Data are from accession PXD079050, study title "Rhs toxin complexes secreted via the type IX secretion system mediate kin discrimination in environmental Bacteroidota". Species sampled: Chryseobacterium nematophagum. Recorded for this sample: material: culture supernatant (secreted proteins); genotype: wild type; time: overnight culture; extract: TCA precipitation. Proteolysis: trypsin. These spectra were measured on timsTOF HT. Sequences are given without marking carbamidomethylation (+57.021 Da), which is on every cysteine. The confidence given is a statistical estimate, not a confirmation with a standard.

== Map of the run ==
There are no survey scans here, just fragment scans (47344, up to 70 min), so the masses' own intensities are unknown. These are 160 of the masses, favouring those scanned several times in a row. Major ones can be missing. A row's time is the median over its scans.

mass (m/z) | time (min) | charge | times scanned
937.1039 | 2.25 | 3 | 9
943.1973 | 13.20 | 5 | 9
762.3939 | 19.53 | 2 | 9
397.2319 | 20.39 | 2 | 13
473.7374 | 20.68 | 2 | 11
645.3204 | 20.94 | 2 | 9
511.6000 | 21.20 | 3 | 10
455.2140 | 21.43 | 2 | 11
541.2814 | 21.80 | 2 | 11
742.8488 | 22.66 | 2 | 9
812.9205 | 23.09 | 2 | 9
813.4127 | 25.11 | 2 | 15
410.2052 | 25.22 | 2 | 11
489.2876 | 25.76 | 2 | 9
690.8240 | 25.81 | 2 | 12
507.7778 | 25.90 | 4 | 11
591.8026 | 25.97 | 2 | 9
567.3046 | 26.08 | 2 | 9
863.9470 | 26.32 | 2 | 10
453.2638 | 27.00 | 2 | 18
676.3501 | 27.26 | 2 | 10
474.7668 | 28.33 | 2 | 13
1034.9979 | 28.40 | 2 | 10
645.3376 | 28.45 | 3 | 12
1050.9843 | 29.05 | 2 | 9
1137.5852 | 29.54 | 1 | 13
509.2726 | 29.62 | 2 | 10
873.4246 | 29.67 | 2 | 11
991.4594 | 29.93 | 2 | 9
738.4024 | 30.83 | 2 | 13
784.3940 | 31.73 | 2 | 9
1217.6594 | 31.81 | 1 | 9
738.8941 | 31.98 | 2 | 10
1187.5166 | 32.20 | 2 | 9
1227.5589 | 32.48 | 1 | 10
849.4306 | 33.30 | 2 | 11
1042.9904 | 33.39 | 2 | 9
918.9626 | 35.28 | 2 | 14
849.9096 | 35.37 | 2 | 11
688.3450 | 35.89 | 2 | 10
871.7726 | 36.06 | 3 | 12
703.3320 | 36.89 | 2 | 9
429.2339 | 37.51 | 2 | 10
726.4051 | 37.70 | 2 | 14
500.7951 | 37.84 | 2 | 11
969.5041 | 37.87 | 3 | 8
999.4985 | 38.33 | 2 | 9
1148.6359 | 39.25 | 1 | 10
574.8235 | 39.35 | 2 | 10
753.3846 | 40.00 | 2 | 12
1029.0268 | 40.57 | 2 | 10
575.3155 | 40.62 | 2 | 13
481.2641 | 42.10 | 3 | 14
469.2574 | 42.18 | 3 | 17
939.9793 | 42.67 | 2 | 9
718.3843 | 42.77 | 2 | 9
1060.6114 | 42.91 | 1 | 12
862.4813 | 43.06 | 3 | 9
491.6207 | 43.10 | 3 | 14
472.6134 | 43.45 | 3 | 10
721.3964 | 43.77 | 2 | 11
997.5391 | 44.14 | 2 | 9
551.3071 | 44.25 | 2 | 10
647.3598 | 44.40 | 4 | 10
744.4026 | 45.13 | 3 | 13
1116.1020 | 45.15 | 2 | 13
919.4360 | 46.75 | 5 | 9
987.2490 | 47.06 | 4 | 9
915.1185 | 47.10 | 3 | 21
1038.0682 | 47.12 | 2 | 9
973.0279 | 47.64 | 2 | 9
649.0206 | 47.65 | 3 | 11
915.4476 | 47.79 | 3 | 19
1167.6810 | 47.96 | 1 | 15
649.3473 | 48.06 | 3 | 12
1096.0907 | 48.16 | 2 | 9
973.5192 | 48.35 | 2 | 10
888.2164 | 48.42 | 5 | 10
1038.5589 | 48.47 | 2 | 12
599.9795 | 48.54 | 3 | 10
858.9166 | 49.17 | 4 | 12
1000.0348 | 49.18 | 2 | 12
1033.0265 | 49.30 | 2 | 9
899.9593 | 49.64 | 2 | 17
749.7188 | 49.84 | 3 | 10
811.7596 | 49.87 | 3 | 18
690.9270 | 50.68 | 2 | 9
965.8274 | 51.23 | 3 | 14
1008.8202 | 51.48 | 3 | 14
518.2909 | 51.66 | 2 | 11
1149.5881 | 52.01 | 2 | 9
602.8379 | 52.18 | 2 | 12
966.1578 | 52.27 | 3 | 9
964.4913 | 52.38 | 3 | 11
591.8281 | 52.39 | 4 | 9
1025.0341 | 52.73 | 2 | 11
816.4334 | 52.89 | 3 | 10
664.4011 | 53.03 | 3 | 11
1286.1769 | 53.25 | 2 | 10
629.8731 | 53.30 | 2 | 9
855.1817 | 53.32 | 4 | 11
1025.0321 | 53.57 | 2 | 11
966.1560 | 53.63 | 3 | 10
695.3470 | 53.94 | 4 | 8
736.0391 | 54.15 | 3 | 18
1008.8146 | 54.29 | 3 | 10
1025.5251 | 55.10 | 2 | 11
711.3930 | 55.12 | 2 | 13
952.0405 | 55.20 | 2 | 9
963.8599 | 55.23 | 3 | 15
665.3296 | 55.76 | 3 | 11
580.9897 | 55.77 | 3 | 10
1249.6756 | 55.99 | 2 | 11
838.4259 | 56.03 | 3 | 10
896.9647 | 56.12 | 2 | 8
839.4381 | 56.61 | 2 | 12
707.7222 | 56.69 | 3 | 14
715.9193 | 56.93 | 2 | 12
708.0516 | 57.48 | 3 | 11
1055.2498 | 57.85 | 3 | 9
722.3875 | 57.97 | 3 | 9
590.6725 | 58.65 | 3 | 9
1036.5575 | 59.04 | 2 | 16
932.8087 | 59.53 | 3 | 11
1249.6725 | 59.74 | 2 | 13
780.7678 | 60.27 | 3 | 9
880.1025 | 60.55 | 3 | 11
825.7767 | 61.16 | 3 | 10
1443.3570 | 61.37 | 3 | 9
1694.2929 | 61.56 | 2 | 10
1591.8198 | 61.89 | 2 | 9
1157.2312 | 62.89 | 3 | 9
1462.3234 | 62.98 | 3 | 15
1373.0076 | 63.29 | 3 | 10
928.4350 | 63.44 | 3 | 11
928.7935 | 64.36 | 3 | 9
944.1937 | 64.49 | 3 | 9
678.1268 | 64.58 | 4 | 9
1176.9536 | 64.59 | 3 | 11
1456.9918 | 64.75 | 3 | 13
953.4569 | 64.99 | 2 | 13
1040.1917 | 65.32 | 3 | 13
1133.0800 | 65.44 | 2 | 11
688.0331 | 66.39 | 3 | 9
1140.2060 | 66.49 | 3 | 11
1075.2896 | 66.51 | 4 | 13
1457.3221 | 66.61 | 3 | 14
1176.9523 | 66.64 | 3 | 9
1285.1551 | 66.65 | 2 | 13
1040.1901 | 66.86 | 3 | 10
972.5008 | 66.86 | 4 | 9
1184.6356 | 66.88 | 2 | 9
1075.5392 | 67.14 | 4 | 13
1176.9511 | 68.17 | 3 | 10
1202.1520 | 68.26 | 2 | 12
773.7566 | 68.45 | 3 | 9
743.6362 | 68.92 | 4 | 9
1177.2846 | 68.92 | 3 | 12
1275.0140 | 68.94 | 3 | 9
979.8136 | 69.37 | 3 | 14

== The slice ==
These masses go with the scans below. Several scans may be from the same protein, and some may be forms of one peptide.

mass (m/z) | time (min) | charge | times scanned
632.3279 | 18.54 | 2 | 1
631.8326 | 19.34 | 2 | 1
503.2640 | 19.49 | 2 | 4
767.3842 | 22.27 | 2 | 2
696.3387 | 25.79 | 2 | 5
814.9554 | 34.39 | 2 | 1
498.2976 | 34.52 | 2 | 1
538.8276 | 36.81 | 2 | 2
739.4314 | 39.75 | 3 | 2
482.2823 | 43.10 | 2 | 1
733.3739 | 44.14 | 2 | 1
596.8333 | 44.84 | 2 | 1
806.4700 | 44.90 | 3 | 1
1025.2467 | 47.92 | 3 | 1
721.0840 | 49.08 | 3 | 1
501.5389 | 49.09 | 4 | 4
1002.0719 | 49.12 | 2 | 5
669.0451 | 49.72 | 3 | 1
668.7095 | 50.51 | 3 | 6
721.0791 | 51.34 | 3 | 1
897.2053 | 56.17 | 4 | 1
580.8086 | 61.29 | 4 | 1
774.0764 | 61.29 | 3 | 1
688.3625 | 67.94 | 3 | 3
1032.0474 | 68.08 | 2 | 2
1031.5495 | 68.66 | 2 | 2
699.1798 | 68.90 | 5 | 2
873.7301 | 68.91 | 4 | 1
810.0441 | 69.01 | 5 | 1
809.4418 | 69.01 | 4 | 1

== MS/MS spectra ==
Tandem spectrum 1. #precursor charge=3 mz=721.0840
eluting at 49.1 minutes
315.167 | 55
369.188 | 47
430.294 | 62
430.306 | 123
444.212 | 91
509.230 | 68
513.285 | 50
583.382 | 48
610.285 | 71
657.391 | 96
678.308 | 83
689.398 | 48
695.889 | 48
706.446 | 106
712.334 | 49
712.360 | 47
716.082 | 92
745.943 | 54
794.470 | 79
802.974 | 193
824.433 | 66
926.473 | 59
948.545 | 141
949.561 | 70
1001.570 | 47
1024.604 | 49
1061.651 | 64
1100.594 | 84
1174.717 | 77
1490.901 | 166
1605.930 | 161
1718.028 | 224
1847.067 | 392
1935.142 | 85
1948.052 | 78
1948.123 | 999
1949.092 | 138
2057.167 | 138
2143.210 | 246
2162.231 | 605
Suggested sequence: NVTQ(deam)INTSKLINGAYIGILK (0.80) / NVTQINTSKLINGAYIGILK as its M+1 isotope (0.15)
What each peak is for the leading candidate: {"b3": 315.167, "y4": 430.306, "b4": 444.212, "y6": 706.446, "y14++": 745.943, "y15-NH3++": 794.470, "y15++": 802.974, "y9": 948.545, "y10": 1061.651, "b10": 1100.594, "y11": 1174.717, "y14": 1490.901, "y16": 1718.028, "y17": 1847.067, "y18": 1948.123}

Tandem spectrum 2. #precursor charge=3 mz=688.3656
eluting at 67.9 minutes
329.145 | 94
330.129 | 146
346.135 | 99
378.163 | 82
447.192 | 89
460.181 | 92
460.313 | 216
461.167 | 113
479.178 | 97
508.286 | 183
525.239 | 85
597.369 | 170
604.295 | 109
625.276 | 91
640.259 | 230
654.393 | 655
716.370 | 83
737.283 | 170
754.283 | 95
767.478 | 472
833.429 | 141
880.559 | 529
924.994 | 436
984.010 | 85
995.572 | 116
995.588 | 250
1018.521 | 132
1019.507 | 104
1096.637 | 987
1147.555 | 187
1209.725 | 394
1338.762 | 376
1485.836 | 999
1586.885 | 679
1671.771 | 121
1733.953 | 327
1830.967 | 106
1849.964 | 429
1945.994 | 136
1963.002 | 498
Suggested sequence: VN(deam)DFTFEITDLLGHSLIK (0.70) / VNDFTFEITDLLGHSLIK as its M+1 isotope (0.25)
What each peak is for the leading candidate: {"b3": 330.129, "y4": 460.313, "internal-N(deam)DFT": 479.178, "internal-FTFE": 525.239, "y5": 597.369, "y6": 654.393, "y7": 767.478, "y8": 880.559, "y16++": 924.994, "y9": 995.588, "y10": 1096.637, "y11": 1209.725, "y12": 1338.762, "y13": 1485.836, "y14": 1586.885, "y15": 1733.953, "y16-H2O": 1830.967, "y17-H2O": 1945.994}

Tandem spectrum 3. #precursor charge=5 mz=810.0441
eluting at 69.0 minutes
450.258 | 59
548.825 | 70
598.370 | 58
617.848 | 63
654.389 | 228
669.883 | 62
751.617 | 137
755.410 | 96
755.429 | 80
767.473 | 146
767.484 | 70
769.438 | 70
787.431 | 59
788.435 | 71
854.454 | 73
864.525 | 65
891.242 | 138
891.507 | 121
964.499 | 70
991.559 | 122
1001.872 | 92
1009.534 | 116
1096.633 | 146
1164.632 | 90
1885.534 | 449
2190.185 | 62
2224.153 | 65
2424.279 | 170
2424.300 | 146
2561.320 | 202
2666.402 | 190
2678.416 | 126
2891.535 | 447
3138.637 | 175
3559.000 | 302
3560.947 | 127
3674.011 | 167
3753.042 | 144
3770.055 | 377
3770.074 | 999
Suggested sequence: IYPNPVKDLLNIELPHKVNDFTFEITDLLGHSLIK (0.90)
What each peak is: {"y10++": 548.825, "y6": 654.389, "y12++": 669.883, "b13++": 755.410, "y7": 767.473, "y34^5": 787.431, "b22+++": 854.454, "y10": 1096.633, "y33++": 1885.534, "y19": 2190.185, "y21": 2424.300, "y23": 2666.402, "y31": 3559.000, "y33-NH3": 3753.042, "y33": 3770.055}

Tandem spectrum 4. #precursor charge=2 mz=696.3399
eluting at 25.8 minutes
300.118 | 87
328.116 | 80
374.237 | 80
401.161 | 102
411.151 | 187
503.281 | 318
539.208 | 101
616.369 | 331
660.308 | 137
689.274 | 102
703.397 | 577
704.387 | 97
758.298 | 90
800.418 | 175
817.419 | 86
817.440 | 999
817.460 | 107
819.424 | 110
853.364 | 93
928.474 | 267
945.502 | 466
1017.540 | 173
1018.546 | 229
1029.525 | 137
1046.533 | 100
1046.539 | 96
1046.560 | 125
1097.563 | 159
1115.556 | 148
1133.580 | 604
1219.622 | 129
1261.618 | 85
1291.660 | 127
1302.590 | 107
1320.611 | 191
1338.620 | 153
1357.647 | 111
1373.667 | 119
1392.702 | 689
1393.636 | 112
Suggested sequence: EESTQNSLENIK (0.99)
What each peak is: {"b3-H2O": 328.116, "y3": 374.237, "y4": 503.281, "y5": 616.369, "b6": 689.274, "y6": 703.397, "b7-H2O": 758.298, "y7-NH3": 800.418, "y7": 817.440, "y8-NH3": 928.474, "y8": 945.502, "y9-NH3": 1029.525, "y9": 1046.539, "y10-H2O": 1115.556, "y10": 1133.580}

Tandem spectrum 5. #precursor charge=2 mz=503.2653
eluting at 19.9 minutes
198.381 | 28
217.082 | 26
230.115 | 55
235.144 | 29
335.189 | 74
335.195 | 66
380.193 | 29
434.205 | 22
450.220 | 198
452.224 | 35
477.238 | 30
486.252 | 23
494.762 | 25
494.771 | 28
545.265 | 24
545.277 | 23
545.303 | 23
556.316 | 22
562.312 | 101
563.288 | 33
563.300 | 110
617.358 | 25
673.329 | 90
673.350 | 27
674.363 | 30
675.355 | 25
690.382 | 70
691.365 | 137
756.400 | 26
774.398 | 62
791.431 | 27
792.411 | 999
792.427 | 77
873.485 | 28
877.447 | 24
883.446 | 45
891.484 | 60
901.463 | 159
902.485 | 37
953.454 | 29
Suggested sequence: NVTQIN(deam)TSK (0.98)
What each peak is: {"internal-N(deam)T": 217.082, "internal-TQ": 230.115, "y3": 335.195, "y4": 450.220, "y5-H2O": 545.303, "b5": 556.316, "y5": 563.300, "y6-H2O": 673.350, "y6": 691.365, "y7-H2O": 774.398, "y7": 792.411, "y8-H2O": 873.485, "y8": 891.484}

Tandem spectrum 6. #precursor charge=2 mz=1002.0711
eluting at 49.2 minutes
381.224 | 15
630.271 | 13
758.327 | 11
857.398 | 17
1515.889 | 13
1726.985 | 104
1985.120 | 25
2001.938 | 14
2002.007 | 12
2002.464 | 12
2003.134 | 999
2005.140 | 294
Suggested sequence: IYPNPVKDLLNIELPHK (0.60) / something unlisted (0.40)
What each peak is: {"y3": 381.224, "y13": 1515.889, "y15": 1726.985, "parent": 2003.134}

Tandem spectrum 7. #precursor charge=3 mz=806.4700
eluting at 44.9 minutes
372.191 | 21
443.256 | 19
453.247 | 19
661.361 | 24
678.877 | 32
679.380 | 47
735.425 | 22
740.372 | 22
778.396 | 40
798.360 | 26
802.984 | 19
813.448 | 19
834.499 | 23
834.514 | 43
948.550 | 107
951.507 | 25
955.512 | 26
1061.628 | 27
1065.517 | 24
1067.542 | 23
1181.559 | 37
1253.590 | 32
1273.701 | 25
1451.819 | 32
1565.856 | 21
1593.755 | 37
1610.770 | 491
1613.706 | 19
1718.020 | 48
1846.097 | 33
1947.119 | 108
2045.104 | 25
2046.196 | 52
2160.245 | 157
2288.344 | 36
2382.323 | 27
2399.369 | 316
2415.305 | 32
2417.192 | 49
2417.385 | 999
Suggested sequence: EKNVTQINTSKLINGAYIGILK (0.99)
What each peak is: {"b3": 372.191, "b4-H2O": 453.247, "b12++": 678.877, "b12++ 13C": 679.380, "b13++": 735.425, "y15++": 802.984, "b7": 813.448, "y8": 834.514, "y9": 948.550, "y10": 1061.628, "b13-H2O": 1451.819, "b14-H2O": 1565.856, "y16": 1718.020, "y17": 1846.097, "y18": 1947.119, "b19": 2045.104, "y19": 2046.196, "y20": 2160.245, "y21": 2288.344, "parent": 2417.385}

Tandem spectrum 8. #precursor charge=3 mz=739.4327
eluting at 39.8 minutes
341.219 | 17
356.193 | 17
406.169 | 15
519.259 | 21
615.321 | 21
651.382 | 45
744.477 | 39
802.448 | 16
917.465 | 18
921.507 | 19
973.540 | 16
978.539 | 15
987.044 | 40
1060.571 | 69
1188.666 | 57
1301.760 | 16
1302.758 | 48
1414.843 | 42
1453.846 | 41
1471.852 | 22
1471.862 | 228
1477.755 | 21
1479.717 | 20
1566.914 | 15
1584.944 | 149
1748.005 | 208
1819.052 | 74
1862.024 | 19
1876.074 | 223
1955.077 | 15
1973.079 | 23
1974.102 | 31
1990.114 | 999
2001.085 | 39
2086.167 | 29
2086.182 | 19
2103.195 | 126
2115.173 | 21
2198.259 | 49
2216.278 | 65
Suggested sequence: LINGAYIGILKSNDQTIVRK (0.99)
What each peak is: {"b3": 341.219, "internal-INGA": 356.193, "b6-NH3": 615.321, "y11++": 651.382, "y6": 744.477, "b8": 802.448, "y8": 973.540, "y18-NH3++": 987.044, "y9": 1060.571, "y10": 1188.666, "y11": 1301.760, "y12": 1414.843, "y13-H2O": 1453.846, "y13": 1471.862, "y14": 1584.944, "y15": 1748.005, "y16": 1819.052, "y17": 1876.074, "y18-NH3": 1973.079, "y18": 1990.114, "y19-NH3": 2086.167, "y19": 2103.195, "parent": 2216.278}

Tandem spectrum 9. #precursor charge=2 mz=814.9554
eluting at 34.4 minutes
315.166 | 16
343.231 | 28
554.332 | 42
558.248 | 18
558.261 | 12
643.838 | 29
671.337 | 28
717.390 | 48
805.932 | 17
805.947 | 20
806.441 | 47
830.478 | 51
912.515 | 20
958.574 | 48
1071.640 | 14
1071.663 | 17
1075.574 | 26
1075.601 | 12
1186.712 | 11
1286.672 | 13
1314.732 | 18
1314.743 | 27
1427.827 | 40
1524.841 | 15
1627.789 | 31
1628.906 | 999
Suggested sequence: NSLENIKIYPNPVK (0.99)
What each peak is: {"b3": 315.166, "y3": 343.231, "y5": 554.332, "b5": 558.248, "b11++": 643.838, "b6": 671.337, "y6": 717.390, "parent-H2O++": 805.947, "parent-NH3++": 806.441, "y7": 830.478, "b8": 912.515, "y8": 958.574, "y9": 1071.663, "b9": 1075.574, "b11": 1286.672, "y11": 1314.743, "y12": 1427.827, "parent": 1628.906}

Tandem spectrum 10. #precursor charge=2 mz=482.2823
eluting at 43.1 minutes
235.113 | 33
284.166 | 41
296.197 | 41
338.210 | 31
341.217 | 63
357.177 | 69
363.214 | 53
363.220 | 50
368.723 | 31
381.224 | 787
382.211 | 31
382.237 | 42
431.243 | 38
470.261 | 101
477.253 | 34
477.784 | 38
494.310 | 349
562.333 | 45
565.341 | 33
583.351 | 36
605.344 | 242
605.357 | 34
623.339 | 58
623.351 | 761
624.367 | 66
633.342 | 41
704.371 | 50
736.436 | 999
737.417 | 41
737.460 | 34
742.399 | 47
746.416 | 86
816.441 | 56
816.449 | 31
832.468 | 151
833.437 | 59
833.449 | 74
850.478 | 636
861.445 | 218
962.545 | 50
Suggested sequence: LNIELPHK (0.99)
What each peak is: {"y2": 284.166, "b3": 341.217, "internal-NIE": 357.177, "y3-H2O": 363.214, "y6++": 368.723, "y3": 381.224, "b4": 470.261, "y4": 494.310, "b5-H2O": 565.341, "b5": 583.351, "y5-H2O": 605.344, "y5": 623.351, "y6": 736.436, "y7-H2O": 832.468, "y7-NH3": 833.449, "y7": 850.478}

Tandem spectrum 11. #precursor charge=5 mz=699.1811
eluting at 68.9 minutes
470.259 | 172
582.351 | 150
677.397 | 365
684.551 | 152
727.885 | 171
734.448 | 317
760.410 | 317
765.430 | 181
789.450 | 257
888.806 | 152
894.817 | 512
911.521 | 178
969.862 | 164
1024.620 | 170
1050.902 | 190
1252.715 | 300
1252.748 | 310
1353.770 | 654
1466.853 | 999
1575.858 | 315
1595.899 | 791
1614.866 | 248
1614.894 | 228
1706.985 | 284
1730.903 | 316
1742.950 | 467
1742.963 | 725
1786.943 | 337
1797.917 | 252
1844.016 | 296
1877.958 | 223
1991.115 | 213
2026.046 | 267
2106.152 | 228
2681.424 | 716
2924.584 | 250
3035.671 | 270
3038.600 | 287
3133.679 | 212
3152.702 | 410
Suggested sequence: DLLNIELPHKVNDFTFEITDLLGHSLIKEK (0.90)
What each peak is: {"internal-LNIE": 470.259, "y12++": 677.397, "y14-H2O++": 789.450, "y8": 911.521, "y9": 1024.620, "y27+++": 1050.902, "y11": 1252.715, "y12": 1353.770, "y13": 1466.853, "y27++": 1575.858, "y14": 1595.899, "y15": 1742.963, "y16": 1844.016, "y17": 1991.115, "b17": 2026.046, "y18": 2106.152, "y23": 2681.424, "y27-NH3": 3133.679}

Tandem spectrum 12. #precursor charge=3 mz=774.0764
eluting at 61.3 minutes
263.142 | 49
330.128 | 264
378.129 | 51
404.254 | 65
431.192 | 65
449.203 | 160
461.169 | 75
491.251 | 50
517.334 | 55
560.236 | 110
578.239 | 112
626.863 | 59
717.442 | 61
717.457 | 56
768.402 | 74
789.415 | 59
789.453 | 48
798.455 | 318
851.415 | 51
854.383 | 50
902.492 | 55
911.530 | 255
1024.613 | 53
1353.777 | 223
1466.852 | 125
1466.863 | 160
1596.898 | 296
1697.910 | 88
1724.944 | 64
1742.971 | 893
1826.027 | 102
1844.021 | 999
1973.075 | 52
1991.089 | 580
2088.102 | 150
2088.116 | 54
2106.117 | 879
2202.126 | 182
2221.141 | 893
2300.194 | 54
Compared with scan 11, the neutral mass is about 1171.66 Da lighter. Recurring here: scan 11's y8, y9, y12, y13, y15, y16, y17 and y18.
Suggested sequence: VN(deam)DFTFEITDLLGHSLIKEK (0.95)
What each peak is: {"b3": 330.128, "internal-N(deam)DF": 378.129, "y3": 404.254, "internal-TFEI": 491.251, "y4": 517.334, "b5-H2O": 560.236, "b5": 578.239, "y11++": 626.863, "y6": 717.457, "parent-NH3+++": 768.402, "y14-H2O++": 789.453, "y14++": 798.455, "y8": 911.530, "y9": 1024.613, "y12": 1353.777, "y13": 1466.863, "y15-H2O": 1724.944, "y15": 1742.971, "y16-H2O": 1826.027, "y16": 1844.021, "y17-H2O": 1973.075, "y17": 1991.089, "y18-H2O": 2088.102, "y18": 2106.117, "y19": 2221.141}

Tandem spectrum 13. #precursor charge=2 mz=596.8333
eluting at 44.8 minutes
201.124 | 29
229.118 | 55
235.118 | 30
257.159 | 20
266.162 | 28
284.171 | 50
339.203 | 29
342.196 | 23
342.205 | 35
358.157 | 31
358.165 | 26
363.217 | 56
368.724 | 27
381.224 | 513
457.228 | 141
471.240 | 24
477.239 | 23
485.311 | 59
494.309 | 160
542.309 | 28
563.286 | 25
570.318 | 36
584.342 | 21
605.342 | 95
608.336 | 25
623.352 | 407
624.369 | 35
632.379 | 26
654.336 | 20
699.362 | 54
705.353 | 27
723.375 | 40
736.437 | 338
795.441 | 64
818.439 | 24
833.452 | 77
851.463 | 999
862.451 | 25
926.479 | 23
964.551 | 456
Compared with scan 10, this peptide measures about 229.10 Da heavier. The peaks in common include that scan's y2, y3, y4, y5, y6 and y6++. Shifted by that mass: that scan's b3 to 570.318 (b5 here), b4 to 699.362 (b6 here).
Suggested sequence: DLLN(deam)IELPHK (0.99)
What each peak is: {"a2": 201.124, "b2": 229.118, "internal-PH": 235.118, "y2-H2O": 266.162, "y2": 284.171, "b3": 342.205, "y3-H2O": 363.217, "y6++": 368.724, "y3": 381.224, "b4": 457.228, "y4": 494.309, "b5": 570.318, "y5-H2O": 605.342, "y5": 623.352, "b6": 699.362, "y6": 736.437, "y7-H2O": 833.452, "y7": 851.463, "y8": 964.551}

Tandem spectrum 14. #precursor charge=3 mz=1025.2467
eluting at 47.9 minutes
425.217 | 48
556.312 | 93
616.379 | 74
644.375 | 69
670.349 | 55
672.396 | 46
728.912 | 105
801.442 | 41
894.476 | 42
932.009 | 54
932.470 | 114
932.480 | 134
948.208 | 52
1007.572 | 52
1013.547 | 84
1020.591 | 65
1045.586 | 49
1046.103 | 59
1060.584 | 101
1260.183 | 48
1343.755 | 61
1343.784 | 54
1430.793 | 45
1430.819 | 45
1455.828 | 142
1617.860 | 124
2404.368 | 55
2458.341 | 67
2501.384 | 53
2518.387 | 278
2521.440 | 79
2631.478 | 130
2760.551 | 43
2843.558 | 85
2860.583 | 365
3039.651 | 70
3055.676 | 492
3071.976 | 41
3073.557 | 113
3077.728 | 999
Compared with scan 5, this peptide measures about 2068.20 Da heavier. Shared peaks include that scan's b5. Moved by the same mass: that scan's y4 to 2518.387 (y23 here), y5 to 2631.478 (y24 here), y7 to 2860.583 (y26 here).
Suggested sequence: NVTQINTSKLINGAYIGILKSNDQTIVR (0.90)
What each peak is: {"b4-H2O": 425.217, "b5": 556.312, "y5": 616.379, "b6": 670.349, "y12++": 672.396, "y14-H2O++": 801.442, "b17++": 894.476, "y8": 932.480, "b19++": 1007.572, "y9": 1060.584, "y12": 1343.755, "y26++": 1430.793, "b15": 1617.860, "y22": 2404.368, "b23": 2458.341, "y23-NH3": 2501.384, "y23": 2518.387, "y24": 2631.478, "y26-NH3": 2843.558, "y26": 2860.583}

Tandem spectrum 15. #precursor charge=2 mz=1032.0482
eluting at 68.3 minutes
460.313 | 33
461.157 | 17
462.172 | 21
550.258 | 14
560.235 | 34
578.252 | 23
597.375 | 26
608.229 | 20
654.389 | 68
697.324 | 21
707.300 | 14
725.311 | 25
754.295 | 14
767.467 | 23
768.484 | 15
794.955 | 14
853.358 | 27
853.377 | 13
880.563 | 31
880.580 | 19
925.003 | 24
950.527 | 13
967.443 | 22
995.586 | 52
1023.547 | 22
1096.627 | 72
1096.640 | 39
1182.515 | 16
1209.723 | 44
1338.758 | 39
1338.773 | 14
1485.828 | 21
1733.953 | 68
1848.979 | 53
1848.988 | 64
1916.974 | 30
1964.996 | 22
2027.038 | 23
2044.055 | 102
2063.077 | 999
Against scan 12, the neutral mass is about 257.13 Da lighter. Shared peaks include scan 12's b5. Moved by the same mass: that scan's y12 to 1096.640 (y10 here), y13 to 1209.723 (y11 here), y15 to 1485.828 (y13 here), y17 to 1733.953 (y15 here), y18 to 1848.979 (y16 here).
Suggested sequence: VN(deam)DFTFEITDLLGHSLIK (0.95)
What each peak is: {"y4": 460.313, "b5-H2O": 560.235, "b5": 578.252, "y5": 597.375, "y6": 654.389, "a6": 697.324, "b6-H2O": 707.300, "b6": 725.311, "y7": 767.467, "y8": 880.563, "y16++": 925.003, "b8": 967.443, "y9": 995.586, "y10": 1096.640, "y11": 1209.723, "y12": 1338.758, "y13": 1485.828, "y15": 1733.953, "y16": 1848.979, "b17": 1916.974, "parent": 2063.077}

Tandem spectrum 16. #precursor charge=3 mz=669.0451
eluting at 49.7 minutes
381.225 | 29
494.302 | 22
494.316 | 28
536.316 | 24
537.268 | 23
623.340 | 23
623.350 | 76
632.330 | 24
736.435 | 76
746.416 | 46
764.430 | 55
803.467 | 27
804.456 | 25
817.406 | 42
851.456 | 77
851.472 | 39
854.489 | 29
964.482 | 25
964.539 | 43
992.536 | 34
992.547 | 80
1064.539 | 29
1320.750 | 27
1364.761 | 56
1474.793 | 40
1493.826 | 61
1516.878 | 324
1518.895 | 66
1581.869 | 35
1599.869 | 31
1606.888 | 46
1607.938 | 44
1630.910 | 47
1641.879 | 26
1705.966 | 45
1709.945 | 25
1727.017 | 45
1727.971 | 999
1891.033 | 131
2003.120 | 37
Suggested sequence: IYPNPVKDLLN(deam)IELPHK as its M+1 isotope (0.90)
What each peak is: {"y3": 381.225, "y4": 494.302, "internal-PNPVK": 536.316, "y5": 623.350, "y6": 736.435, "y7": 851.456, "y8": 964.539, "y11": 1320.750, "b12-NH3": 1364.761, "y13": 1516.878, "b14-NH3": 1606.888, "y14": 1630.910, "y15-H2O": 1709.945, "y15": 1727.971, "y16": 1891.033}

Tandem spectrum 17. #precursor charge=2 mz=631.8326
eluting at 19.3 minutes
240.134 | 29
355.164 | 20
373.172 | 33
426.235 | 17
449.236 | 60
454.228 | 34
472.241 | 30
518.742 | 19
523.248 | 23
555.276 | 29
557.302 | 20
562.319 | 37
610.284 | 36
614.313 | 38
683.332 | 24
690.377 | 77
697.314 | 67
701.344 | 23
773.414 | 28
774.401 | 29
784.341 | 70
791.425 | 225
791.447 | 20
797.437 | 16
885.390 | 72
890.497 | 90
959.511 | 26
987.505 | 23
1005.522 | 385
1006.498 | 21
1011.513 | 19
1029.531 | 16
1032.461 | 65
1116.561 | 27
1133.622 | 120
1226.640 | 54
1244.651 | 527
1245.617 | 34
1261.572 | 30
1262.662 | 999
Suggested sequence: EKN(deam)VTQINTSK (0.99)
What each peak is: {"b2-H2O": 240.134, "b3-H2O": 355.164, "b3": 373.172, "y4": 449.236, "b4-H2O": 454.228, "b4": 472.241, "b5-H2O": 555.276, "y5": 562.319, "b6-H2O": 683.332, "y6": 690.377, "b6": 701.344, "y7-H2O": 773.414, "y7-NH3": 774.401, "y7": 791.425, "y8": 890.497, "y9-H2O": 987.505, "y9": 1005.522, "b9-H2O": 1011.513, "b9": 1029.531, "b10": 1116.561, "y10": 1133.622, "parent": 1262.662}

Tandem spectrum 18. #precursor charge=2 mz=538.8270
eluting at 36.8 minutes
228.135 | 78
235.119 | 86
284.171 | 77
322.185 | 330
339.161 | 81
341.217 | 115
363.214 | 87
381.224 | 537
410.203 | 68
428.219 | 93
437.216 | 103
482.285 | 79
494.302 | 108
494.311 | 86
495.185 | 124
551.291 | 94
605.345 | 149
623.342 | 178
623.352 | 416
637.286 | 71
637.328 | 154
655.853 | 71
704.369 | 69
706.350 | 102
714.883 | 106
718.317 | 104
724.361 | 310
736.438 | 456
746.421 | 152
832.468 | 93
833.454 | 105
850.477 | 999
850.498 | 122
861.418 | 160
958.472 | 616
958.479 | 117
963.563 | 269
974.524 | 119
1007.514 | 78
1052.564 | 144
Against scan 10, this peptide measures about 113.09 Da heavier. The peaks in common include scan 10's y2, y3, y4, y5, y6 and y7.
Suggested sequence: LLNIELPHK (0.99)
What each peak is: {"internal-LN": 228.135, "internal-PH": 235.119, "y2": 284.171, "b3": 341.217, "y3-H2O": 363.214, "y3": 381.224, "y8++": 482.285, "y4": 494.311, "y5-H2O": 605.345, "y5": 623.352, "y6": 736.438, "y7-H2O": 832.468, "y7-NH3": 833.454, "y7": 850.477, "y8": 963.563}

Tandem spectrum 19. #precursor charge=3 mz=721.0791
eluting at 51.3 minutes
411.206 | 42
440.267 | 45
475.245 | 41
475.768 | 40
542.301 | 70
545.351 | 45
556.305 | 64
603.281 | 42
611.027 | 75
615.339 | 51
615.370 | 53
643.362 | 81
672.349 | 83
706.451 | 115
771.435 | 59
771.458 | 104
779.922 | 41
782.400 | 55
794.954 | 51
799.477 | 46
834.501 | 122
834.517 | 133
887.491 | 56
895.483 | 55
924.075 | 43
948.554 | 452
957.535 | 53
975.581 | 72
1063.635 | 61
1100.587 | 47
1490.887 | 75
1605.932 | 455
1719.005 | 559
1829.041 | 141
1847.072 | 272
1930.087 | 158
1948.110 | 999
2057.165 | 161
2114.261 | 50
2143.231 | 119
Relative to scan 5, this peptide measures about 1155.70 Da heavier. The peaks in common include that scan's b5. Moved by the same mass: scan 5's y3 to 1490.887 (y14 here), y4 to 1605.932 (y15 here), y5 to 1719.005 (y16 here), y6 to 1847.072 (y17 here), y7 to 1948.110 (y18 here).
Suggested sequence: NVTQIN(deam)TSKLINGAYIGILK (0.75) / NVTQ(deam)INTSKLINGAYIGILK (0.10) / something unlisted (0.15)
What each peak is for the leading candidate: {"b5": 556.305, "y6": 706.451, "y15-NH3++": 794.954, "y8": 834.501, "y9": 948.554, "b10": 1100.587, "y14": 1490.887, "y15": 1605.932, "y16": 1719.005, "y17-H2O": 1829.041, "y17": 1847.072, "y18-H2O": 1930.087, "y18": 1948.110}

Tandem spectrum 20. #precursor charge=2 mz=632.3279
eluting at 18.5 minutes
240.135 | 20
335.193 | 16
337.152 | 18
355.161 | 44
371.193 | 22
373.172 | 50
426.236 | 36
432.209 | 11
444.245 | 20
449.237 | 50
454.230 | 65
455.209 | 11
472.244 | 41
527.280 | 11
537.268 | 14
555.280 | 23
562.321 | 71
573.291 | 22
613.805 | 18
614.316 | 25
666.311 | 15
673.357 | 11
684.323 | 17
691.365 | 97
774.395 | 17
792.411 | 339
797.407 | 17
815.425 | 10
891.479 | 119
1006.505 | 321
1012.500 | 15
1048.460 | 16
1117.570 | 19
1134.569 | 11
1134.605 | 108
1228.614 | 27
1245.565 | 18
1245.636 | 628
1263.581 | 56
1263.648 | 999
Against scan 17, the neutral mass is about 0.99 Da heavier. Recurring here: that scan's b3, b4, y4 and y5. Shifted by that mass: scan 17's y6 to 691.365, y7 to 792.411, y8 to 891.479, y9 to 1006.505, y10 to 1134.605.
Suggested sequence: EKN(deam)VTQ(deam)INTSK (0.99)
What each peak is: {"b2-H2O": 240.135, "y3": 335.193, "b3-H2O": 355.161, "b3": 373.172, "y4-NH3": 432.209, "a4": 444.245, "y4": 449.237, "b4-H2O": 454.230, "b4-NH3": 455.209, "b4": 472.244, "b5-H2O": 555.280, "y5": 562.321, "b5": 573.291, "y6-H2O": 673.357, "b6-H2O": 684.323, "y6": 691.365, "y7-H2O": 774.395, "y7": 792.411, "b7-H2O": 797.407, "b7": 815.425, "y8": 891.479, "y9": 1006.505, "b9-H2O": 1012.500, "y10-NH3": 1117.570, "y10": 1134.605, "parent": 1263.648}

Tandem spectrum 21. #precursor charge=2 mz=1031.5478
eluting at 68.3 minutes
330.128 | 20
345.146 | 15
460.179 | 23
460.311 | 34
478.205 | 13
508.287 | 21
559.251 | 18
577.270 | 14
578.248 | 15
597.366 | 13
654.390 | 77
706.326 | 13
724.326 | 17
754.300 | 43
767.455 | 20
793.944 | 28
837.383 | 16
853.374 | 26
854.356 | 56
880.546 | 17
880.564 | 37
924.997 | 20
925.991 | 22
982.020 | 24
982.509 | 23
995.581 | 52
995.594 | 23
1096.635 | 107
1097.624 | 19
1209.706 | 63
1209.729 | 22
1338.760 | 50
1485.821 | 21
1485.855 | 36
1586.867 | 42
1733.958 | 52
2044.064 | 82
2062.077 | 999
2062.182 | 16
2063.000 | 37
Compared with scan 15, this peptide measures about 1.00 Da lighter. The peaks in common include that scan's y8, y9, y10, y11, y12, y13, y15 and y16++. Moved by the same mass: scan 15's b6 to 724.326.
Suggested sequence: VNDFTFEITDLLGHSLIK (0.99)
What each peak is: {"y4": 460.311, "b5-H2O": 559.251, "b5": 577.270, "y5": 597.366, "y6": 654.390, "b6-H2O": 706.326, "b6": 724.326, "y14++": 793.944, "b7": 853.374, "y8": 880.564, "y16++": 924.997, "y17++": 982.020, "y9": 995.594, "y10": 1096.635, "y11": 1209.729, "y12": 1338.760, "y13": 1485.821, "y14": 1586.867, "y15": 1733.958, "parent": 2062.077}

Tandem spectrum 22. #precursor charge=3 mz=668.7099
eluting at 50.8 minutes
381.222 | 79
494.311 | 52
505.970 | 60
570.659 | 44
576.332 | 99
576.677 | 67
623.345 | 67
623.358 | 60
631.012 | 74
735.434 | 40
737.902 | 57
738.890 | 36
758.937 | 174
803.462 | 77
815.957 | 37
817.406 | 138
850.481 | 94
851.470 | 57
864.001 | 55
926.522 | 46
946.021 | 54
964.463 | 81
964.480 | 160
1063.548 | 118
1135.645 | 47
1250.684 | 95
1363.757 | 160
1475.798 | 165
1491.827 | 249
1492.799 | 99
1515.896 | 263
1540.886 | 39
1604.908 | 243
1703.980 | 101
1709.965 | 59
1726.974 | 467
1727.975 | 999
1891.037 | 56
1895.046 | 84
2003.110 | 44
Suggested sequence: IYPNPVKDLLN(deam)IELPHK (0.45) / IYPN(deam)PVKDLLNIELPHK (0.20) / IYPNPVKDLLNIELPHK as its M+1 isotope (0.10) / something unlisted (0.25)
What each peak is for the leading candidate: {"y3": 381.222, "y4": 494.311, "y5": 623.345, "y16+++": 631.012, "y13++": 758.937, "b14-H2O++": 803.462, "y14++": 815.957, "y7": 851.470, "y16++": 946.021, "b10-H2O": 1135.645, "b11-H2O": 1250.684, "b12-H2O": 1363.757, "b13-H2O": 1492.799, "y15-H2O": 1709.965, "y15": 1727.975, "y16": 1891.037}

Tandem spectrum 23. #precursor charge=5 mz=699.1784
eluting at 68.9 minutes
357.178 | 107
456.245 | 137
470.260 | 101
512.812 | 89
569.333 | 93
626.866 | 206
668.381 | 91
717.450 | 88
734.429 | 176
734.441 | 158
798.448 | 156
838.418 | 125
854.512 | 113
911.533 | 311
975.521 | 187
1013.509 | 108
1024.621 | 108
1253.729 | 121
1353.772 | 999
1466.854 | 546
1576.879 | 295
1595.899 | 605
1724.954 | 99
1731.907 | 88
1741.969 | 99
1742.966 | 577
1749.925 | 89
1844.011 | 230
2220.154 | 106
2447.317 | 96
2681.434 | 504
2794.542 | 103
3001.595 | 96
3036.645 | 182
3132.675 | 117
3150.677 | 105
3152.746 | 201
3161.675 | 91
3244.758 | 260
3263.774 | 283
The same precursor as scan 11 and at about the same time. The peaks in common include scan 11's y8, y9, y12, y13, y14, y15, y16 and y23.
Suggested sequence: DLLNIELPHKVNDFTFEITDLLGHSLIKEK (0.98)
What each peak is: {"internal-NIE": 357.178, "b4": 456.245, "internal-LNIE": 470.260, "y9++": 512.812, "b5": 569.333, "y11++": 626.866, "y12-H2O++": 668.381, "y6": 717.450, "y14++": 798.448, "y7": 854.512, "y8": 911.533, "b17++": 1013.509, "y9": 1024.621, "y12": 1353.772, "y13": 1466.854, "y14": 1595.899, "y15-H2O": 1724.954, "b15-H2O": 1731.907, "y15": 1742.966, "b15": 1749.925, "y16": 1844.011, "y19": 2220.154, "y21": 2447.317, "y23": 2681.434, "y24": 2794.542, "y26": 3036.645, "y27-H2O": 3132.675, "y27": 3150.677, "y28": 3263.774}

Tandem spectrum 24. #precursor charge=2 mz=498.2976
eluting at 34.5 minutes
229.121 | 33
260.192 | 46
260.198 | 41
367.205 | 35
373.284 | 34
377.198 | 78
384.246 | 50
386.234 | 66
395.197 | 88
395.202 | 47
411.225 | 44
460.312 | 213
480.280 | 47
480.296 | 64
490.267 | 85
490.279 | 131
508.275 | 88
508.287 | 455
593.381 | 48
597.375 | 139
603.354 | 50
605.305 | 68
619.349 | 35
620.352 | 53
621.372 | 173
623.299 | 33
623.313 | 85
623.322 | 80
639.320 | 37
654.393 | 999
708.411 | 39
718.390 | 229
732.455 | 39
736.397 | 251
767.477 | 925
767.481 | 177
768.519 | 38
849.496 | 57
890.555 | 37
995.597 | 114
Relative to scan 21, this peptide measures about 1066.50 Da lighter. Shared peaks include scan 21's y4, y5 and y6.
Suggested sequence: DLLGHSLIK (0.99)
What each peak is: {"b2": 229.121, "y2": 260.198, "y3": 373.284, "y7++": 384.246, "y4": 460.312, "y5": 597.375, "b6-H2O": 605.305, "b6": 623.313, "y6": 654.393, "a7": 708.411, "b7-H2O": 718.390, "b7": 736.397, "y7": 767.477, "b8": 849.496, "parent": 995.597}

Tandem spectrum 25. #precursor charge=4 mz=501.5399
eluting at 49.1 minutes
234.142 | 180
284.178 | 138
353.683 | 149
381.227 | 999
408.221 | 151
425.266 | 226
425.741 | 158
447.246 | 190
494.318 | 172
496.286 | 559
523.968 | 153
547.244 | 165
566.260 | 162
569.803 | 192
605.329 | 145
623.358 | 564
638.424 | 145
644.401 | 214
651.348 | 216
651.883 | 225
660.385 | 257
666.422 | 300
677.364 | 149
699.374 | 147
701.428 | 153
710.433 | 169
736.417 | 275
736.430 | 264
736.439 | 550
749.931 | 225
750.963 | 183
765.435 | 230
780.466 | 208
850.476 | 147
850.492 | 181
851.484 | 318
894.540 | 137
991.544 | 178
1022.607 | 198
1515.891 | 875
Against scan 18, this peptide measures about 926.49 Da heavier. Shared peaks include that scan's y3, y4, y5, y6 and y7.
Suggested sequence: IYPNPVKDLLNIELPHK (0.90)
What each peak is: {"y3": 381.227, "y7++": 425.741, "y4": 494.318, "y5-H2O": 605.329, "y5": 623.358, "internal-PNPVKD": 651.348, "y11-NH3++": 651.883, "y11++": 660.385, "internal-PVKDLL": 666.422, "y6": 736.439, "y13-NH3++": 749.931, "y7": 850.476, "b15-H2O++": 851.484, "y13": 1515.891}

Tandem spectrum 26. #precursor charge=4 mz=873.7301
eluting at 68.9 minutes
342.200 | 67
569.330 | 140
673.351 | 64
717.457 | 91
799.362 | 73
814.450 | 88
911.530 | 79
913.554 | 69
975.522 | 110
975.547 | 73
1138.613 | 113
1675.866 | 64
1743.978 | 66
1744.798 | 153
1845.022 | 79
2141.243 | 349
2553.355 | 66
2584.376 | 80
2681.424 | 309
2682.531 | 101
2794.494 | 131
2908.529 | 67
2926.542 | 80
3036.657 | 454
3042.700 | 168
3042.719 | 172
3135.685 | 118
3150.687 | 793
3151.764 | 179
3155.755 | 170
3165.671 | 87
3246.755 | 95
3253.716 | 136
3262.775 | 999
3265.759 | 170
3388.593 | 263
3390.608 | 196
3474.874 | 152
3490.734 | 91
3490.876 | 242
The same neutral mass as scan 23, in a different charge state and at about the same time. Recurring here: scan 23's b5, y6, y8, y23, y24, y26 and y27.
Suggested sequence: DLLNIELPHKVNDFTFEITDLLGHSLIKEK (0.90)
What each peak is: {"b3": 342.200, "b5": 569.330, "y6": 717.457, "y8": 911.530, "y22": 2584.376, "y23": 2681.424, "y24": 2794.494, "y26": 3036.657, "y27": 3150.687, "y28-NH3": 3246.755}

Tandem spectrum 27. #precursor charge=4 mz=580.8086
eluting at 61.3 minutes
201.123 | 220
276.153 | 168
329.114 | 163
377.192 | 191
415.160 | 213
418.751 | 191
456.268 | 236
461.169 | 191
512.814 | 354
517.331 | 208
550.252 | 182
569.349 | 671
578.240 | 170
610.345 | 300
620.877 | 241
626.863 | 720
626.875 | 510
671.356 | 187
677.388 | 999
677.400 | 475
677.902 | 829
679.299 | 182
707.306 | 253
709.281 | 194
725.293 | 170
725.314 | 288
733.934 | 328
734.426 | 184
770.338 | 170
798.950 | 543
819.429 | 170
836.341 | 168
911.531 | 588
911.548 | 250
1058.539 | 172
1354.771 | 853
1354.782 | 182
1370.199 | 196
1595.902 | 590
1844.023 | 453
The same neutral mass as scan 12, in a different charge state and at about the same time. The peaks in common include scan 12's b5, y4, y8, y11++ and y16.
Suggested sequence: VN(deam)DFTFEITDLLGHSLIKEK (0.95)
What each peak is: {"internal-SL": 201.123, "y2": 276.153, "y7-H2O++": 418.751, "y8++": 456.268, "y9++": 512.814, "y4": 517.331, "a5": 550.252, "y10++": 569.349, "b5": 578.240, "y11++": 626.863, "y12++": 677.388, "b6-H2O": 707.306, "b6": 725.314, "y13++": 733.934, "b7-H2O": 836.341, "y8": 911.531, "y14": 1595.902, "y16": 1844.023}

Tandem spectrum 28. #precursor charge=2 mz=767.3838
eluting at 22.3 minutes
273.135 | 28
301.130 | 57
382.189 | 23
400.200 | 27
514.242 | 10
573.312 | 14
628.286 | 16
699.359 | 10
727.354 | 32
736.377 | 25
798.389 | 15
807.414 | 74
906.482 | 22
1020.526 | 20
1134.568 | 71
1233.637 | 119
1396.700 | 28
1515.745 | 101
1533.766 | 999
Suggested sequence: HYVNNVAYQNGVR (0.99)
What each peak is: {"a2": 273.135, "b2": 301.130, "b3-H2O": 382.189, "b3": 400.200, "b4": 514.242, "y5": 573.312, "b5": 628.286, "a6": 699.359, "b6": 727.354, "y6": 736.377, "b7": 798.389, "y7": 807.414, "y8": 906.482, "y9": 1020.526, "y10": 1134.568, "y11": 1233.637, "y12": 1396.700, "parent": 1533.766}

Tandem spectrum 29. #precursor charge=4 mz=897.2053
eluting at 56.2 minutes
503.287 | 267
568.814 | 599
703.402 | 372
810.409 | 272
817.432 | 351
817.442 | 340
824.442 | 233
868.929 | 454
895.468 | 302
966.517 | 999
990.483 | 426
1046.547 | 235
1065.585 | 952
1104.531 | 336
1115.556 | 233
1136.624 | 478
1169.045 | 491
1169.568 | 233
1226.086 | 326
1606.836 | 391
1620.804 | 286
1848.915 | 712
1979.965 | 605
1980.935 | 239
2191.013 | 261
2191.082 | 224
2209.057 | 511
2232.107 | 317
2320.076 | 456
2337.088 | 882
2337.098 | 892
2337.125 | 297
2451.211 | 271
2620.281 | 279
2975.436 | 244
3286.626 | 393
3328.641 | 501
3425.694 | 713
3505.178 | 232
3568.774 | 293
Against scan 4, this peptide measures about 2194.13 Da heavier. Recurring here: that scan's y4, y6, y7 and y9.
Suggested sequence: AAVGALQHFAVALENNMLDTKEESTQNSLENIK (0.90)
What each peak is: {"y4": 503.287, "b12++": 568.814, "y6": 703.402, "y7": 817.442, "b9": 895.468, "b10": 966.517, "y17++": 990.483, "y9": 1046.547, "b11": 1065.585, "y19++": 1104.531, "y30+++": 1115.556, "b12": 1136.624, "y20++": 1169.045, "b16": 1606.836, "y14": 1620.804, "y16": 1848.915, "y17": 1979.965, "y19-NH3": 2191.013, "y20-NH3": 2320.076, "y20": 2337.088, "y23": 2620.281, "y26": 2975.436, "y31-H2O": 3425.694}

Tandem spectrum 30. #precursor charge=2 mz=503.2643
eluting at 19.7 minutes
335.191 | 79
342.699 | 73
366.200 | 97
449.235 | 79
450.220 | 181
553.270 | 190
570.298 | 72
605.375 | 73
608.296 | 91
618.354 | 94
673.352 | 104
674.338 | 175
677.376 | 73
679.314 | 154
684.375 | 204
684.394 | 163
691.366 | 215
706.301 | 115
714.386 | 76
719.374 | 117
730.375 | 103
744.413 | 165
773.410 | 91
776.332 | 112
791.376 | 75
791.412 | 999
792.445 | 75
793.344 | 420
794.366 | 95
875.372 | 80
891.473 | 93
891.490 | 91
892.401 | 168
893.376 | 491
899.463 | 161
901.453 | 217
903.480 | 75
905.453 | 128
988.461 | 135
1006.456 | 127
Same precursor as scan 5 and at about the same time. The peaks in common include scan 5's y3, y4, y6 and y8.
Suggested sequence: NVTQIN(deam)TSK (0.60) / N(deam)VTQINTSK (0.10) / NVTQ(deam)INTSK (0.05) / something unlisted (0.25)
What each peak is for the leading candidate: {"y3": 335.191, "y4": 450.220, "y6-H2O": 673.352, "y6-NH3": 674.338, "y6": 691.366, "y8": 891.473}

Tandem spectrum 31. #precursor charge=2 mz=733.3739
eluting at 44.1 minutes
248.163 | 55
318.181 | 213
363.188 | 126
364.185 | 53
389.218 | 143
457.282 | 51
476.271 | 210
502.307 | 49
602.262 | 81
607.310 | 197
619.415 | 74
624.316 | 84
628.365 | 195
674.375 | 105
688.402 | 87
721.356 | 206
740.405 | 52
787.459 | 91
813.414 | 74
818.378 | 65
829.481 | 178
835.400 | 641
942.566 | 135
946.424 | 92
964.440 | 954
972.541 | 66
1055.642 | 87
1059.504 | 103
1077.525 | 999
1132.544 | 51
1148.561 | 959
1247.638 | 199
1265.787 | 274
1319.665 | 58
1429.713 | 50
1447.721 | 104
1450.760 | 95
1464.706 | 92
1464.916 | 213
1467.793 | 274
Suggested sequence: FAVALENNMLDTK (0.99)
What each peak is: {"y2": 248.163, "b3": 318.181, "y3": 363.188, "b4": 389.218, "y4": 476.271, "b5": 502.307, "y5": 607.310, "y11++": 624.316, "y6": 721.356, "y7-NH3": 818.378, "y7": 835.400, "y8-H2O": 946.424, "y8": 964.440, "y9": 1077.525, "y10": 1148.561, "y11": 1247.638}

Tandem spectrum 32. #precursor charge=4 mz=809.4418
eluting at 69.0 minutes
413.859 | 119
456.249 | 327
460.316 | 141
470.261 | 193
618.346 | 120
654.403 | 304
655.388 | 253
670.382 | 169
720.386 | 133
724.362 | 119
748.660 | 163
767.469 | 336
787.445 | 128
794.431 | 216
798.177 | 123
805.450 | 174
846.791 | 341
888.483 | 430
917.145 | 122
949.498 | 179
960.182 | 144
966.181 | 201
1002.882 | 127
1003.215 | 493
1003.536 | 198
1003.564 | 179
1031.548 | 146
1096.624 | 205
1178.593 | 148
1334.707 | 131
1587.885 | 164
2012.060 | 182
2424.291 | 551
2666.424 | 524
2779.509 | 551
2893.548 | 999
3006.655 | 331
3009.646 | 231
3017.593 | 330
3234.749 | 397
Compared with scan 23, the neutral mass is about 257.12 Da lighter. The peaks in common include that scan's b4. Shifted by that mass: that scan's y8 to 654.403 (y6 here), y23 to 2424.291 (y21 here), y26 to 2779.509 (y24 here), y27 to 2893.548 (y25 here), y28 to 3006.655 (y26 here).
Suggested sequence: DLLNIELPHKVNDFTFEITDLLGHSLIK (0.90)
What each peak is: {"b4": 456.249, "y4": 460.316, "internal-LNIE": 470.261, "y6": 654.403, "y7": 767.469, "b7-NH3": 794.431, "y26+++": 1002.882, "y18++": 1031.548, "y10": 1096.624, "y21": 2424.291, "y23": 2666.424, "y24": 2779.509, "y25": 2893.548, "y26": 3006.655, "parent": 3234.749}

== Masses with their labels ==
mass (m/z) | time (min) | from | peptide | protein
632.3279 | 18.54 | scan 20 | EKN(deam)VTQ(deam)INTSK | T9SS C-terminal target domain-containing protein (A0A3M7LF37)
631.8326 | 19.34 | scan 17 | EKN(deam)VTQINTSK | T9SS C-terminal target domain-containing protein (A0A3M7LF37)
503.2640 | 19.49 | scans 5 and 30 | NVTQIN(deam)TSK | T9SS C-terminal target domain-containing protein (A0A3M7LF37)
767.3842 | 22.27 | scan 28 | HYVNNVAYQNGVR | T9SS C-terminal target domain-containing protein (A0A3M7LF37)
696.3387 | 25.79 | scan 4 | EESTQNSLENIK | T9SS C-terminal target domain-containing protein (A0A3M7LF37)
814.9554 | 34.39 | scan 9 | NSLENIKIYPNPVK | T9SS C-terminal target domain-containing protein (A0A3M7LF37)
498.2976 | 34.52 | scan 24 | DLLGHSLIK | T9SS C-terminal target domain-containing protein (A0A3M7LF37)
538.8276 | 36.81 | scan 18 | LLNIELPHK | T9SS C-terminal target domain-containing protein (A0A3M7LF37)
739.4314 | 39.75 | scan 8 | LINGAYIGILKSNDQTIVRK | T9SS C-terminal target domain-containing protein (A0A3M7LF37)
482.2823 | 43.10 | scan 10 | LNIELPHK | T9SS C-terminal target domain-containing protein (A0A3M7LF37)
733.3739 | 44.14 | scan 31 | FAVALENNMLDTK | T9SS C-terminal target domain-containing protein (A0A3M7LF37)
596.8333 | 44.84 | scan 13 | DLLN(deam)IELPHK | T9SS C-terminal target domain-containing protein (A0A3M7LF37)
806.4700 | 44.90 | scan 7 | EKNVTQINTSKLINGAYIGILK | T9SS C-terminal target domain-containing protein (A0A3M7LF37)
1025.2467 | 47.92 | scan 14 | NVTQINTSKLINGAYIGILKSNDQTIVR | T9SS C-terminal target domain-containing protein (A0A3M7LF37)
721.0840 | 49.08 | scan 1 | NVTQ(deam)INTSKLINGAYIGILK (uncertain) | T9SS C-terminal target domain-containing protein (A0A3M7LF37)
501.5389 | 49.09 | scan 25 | IYPNPVKDLLNIELPHK | T9SS C-terminal target domain-containing protein (A0A3M7LF37)
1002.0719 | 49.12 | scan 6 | IYPNPVKDLLNIELPHK (uncertain) | T9SS C-terminal target domain-containing protein (A0A3M7LF37), if the peptide is right
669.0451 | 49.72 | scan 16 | IYPNPVKDLLN(deam)IELPHK as its M+1 isotope | T9SS C-terminal target domain-containing protein (A0A3M7LF37)
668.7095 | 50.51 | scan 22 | IYPNPVKDLLN(deam)IELPHK (only a guess) | T9SS C-terminal target domain-containing protein (A0A3M7LF37), if the peptide is right
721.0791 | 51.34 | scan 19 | NVTQIN(deam)TSKLINGAYIGILK (site uncertain) | T9SS C-terminal target domain-containing protein (A0A3M7LF37)
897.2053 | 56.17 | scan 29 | AAVGALQHFAVALENNMLDTKEESTQNSLENIK | T9SS C-terminal target domain-containing protein (A0A3M7LF37)
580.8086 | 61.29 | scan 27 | VN(deam)DFTFEITDLLGHSLIKEK | T9SS C-terminal target domain-containing protein (A0A3M7LF37)
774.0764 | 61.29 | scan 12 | VN(deam)DFTFEITDLLGHSLIKEK | T9SS C-terminal target domain-containing protein (A0A3M7LF37)
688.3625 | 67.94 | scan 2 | VN(deam)DFTFEITDLLGHSLIK (uncertain) | T9SS C-terminal target domain-containing protein (A0A3M7LF37)
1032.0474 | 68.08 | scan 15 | VN(deam)DFTFEITDLLGHSLIK | T9SS C-terminal target domain-containing protein (A0A3M7LF37)
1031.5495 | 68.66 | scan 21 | VNDFTFEITDLLGHSLIK | T9SS C-terminal target domain-containing protein (A0A3M7LF37)
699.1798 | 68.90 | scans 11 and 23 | DLLNIELPHKVNDFTFEITDLLGHSLIKEK | T9SS C-terminal target domain-containing protein (A0A3M7LF37)
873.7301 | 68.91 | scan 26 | DLLNIELPHKVNDFTFEITDLLGHSLIKEK | T9SS C-terminal target domain-containing protein (A0A3M7LF37)
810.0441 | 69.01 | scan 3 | IYPNPVKDLLNIELPHKVNDFTFEITDLLGHSLIK | T9SS C-terminal target domain-containing protein (A0A3M7LF37)
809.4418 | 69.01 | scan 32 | DLLNIELPHKVNDFTFEITDLLGHSLIK | T9SS C-terminal target domain-containing protein (A0A3M7LF37)

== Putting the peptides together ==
- Scans 1, 2, 3, 4, 5, 7, 8, 9, 10, 11, 12, 13, 14, 15, 16, 17, 18, 19, 20, 21, 23, 24, 25, 26, 27, 28, 29, 31 and 32: 21 peptides of T9SS C-terminal target domain-containing protein (D1632_10965, A0A3M7LF37). These scans cover residues 166-178 and 290-388 of its 393 residues. Scans 6, 22 and 30 may belong here too.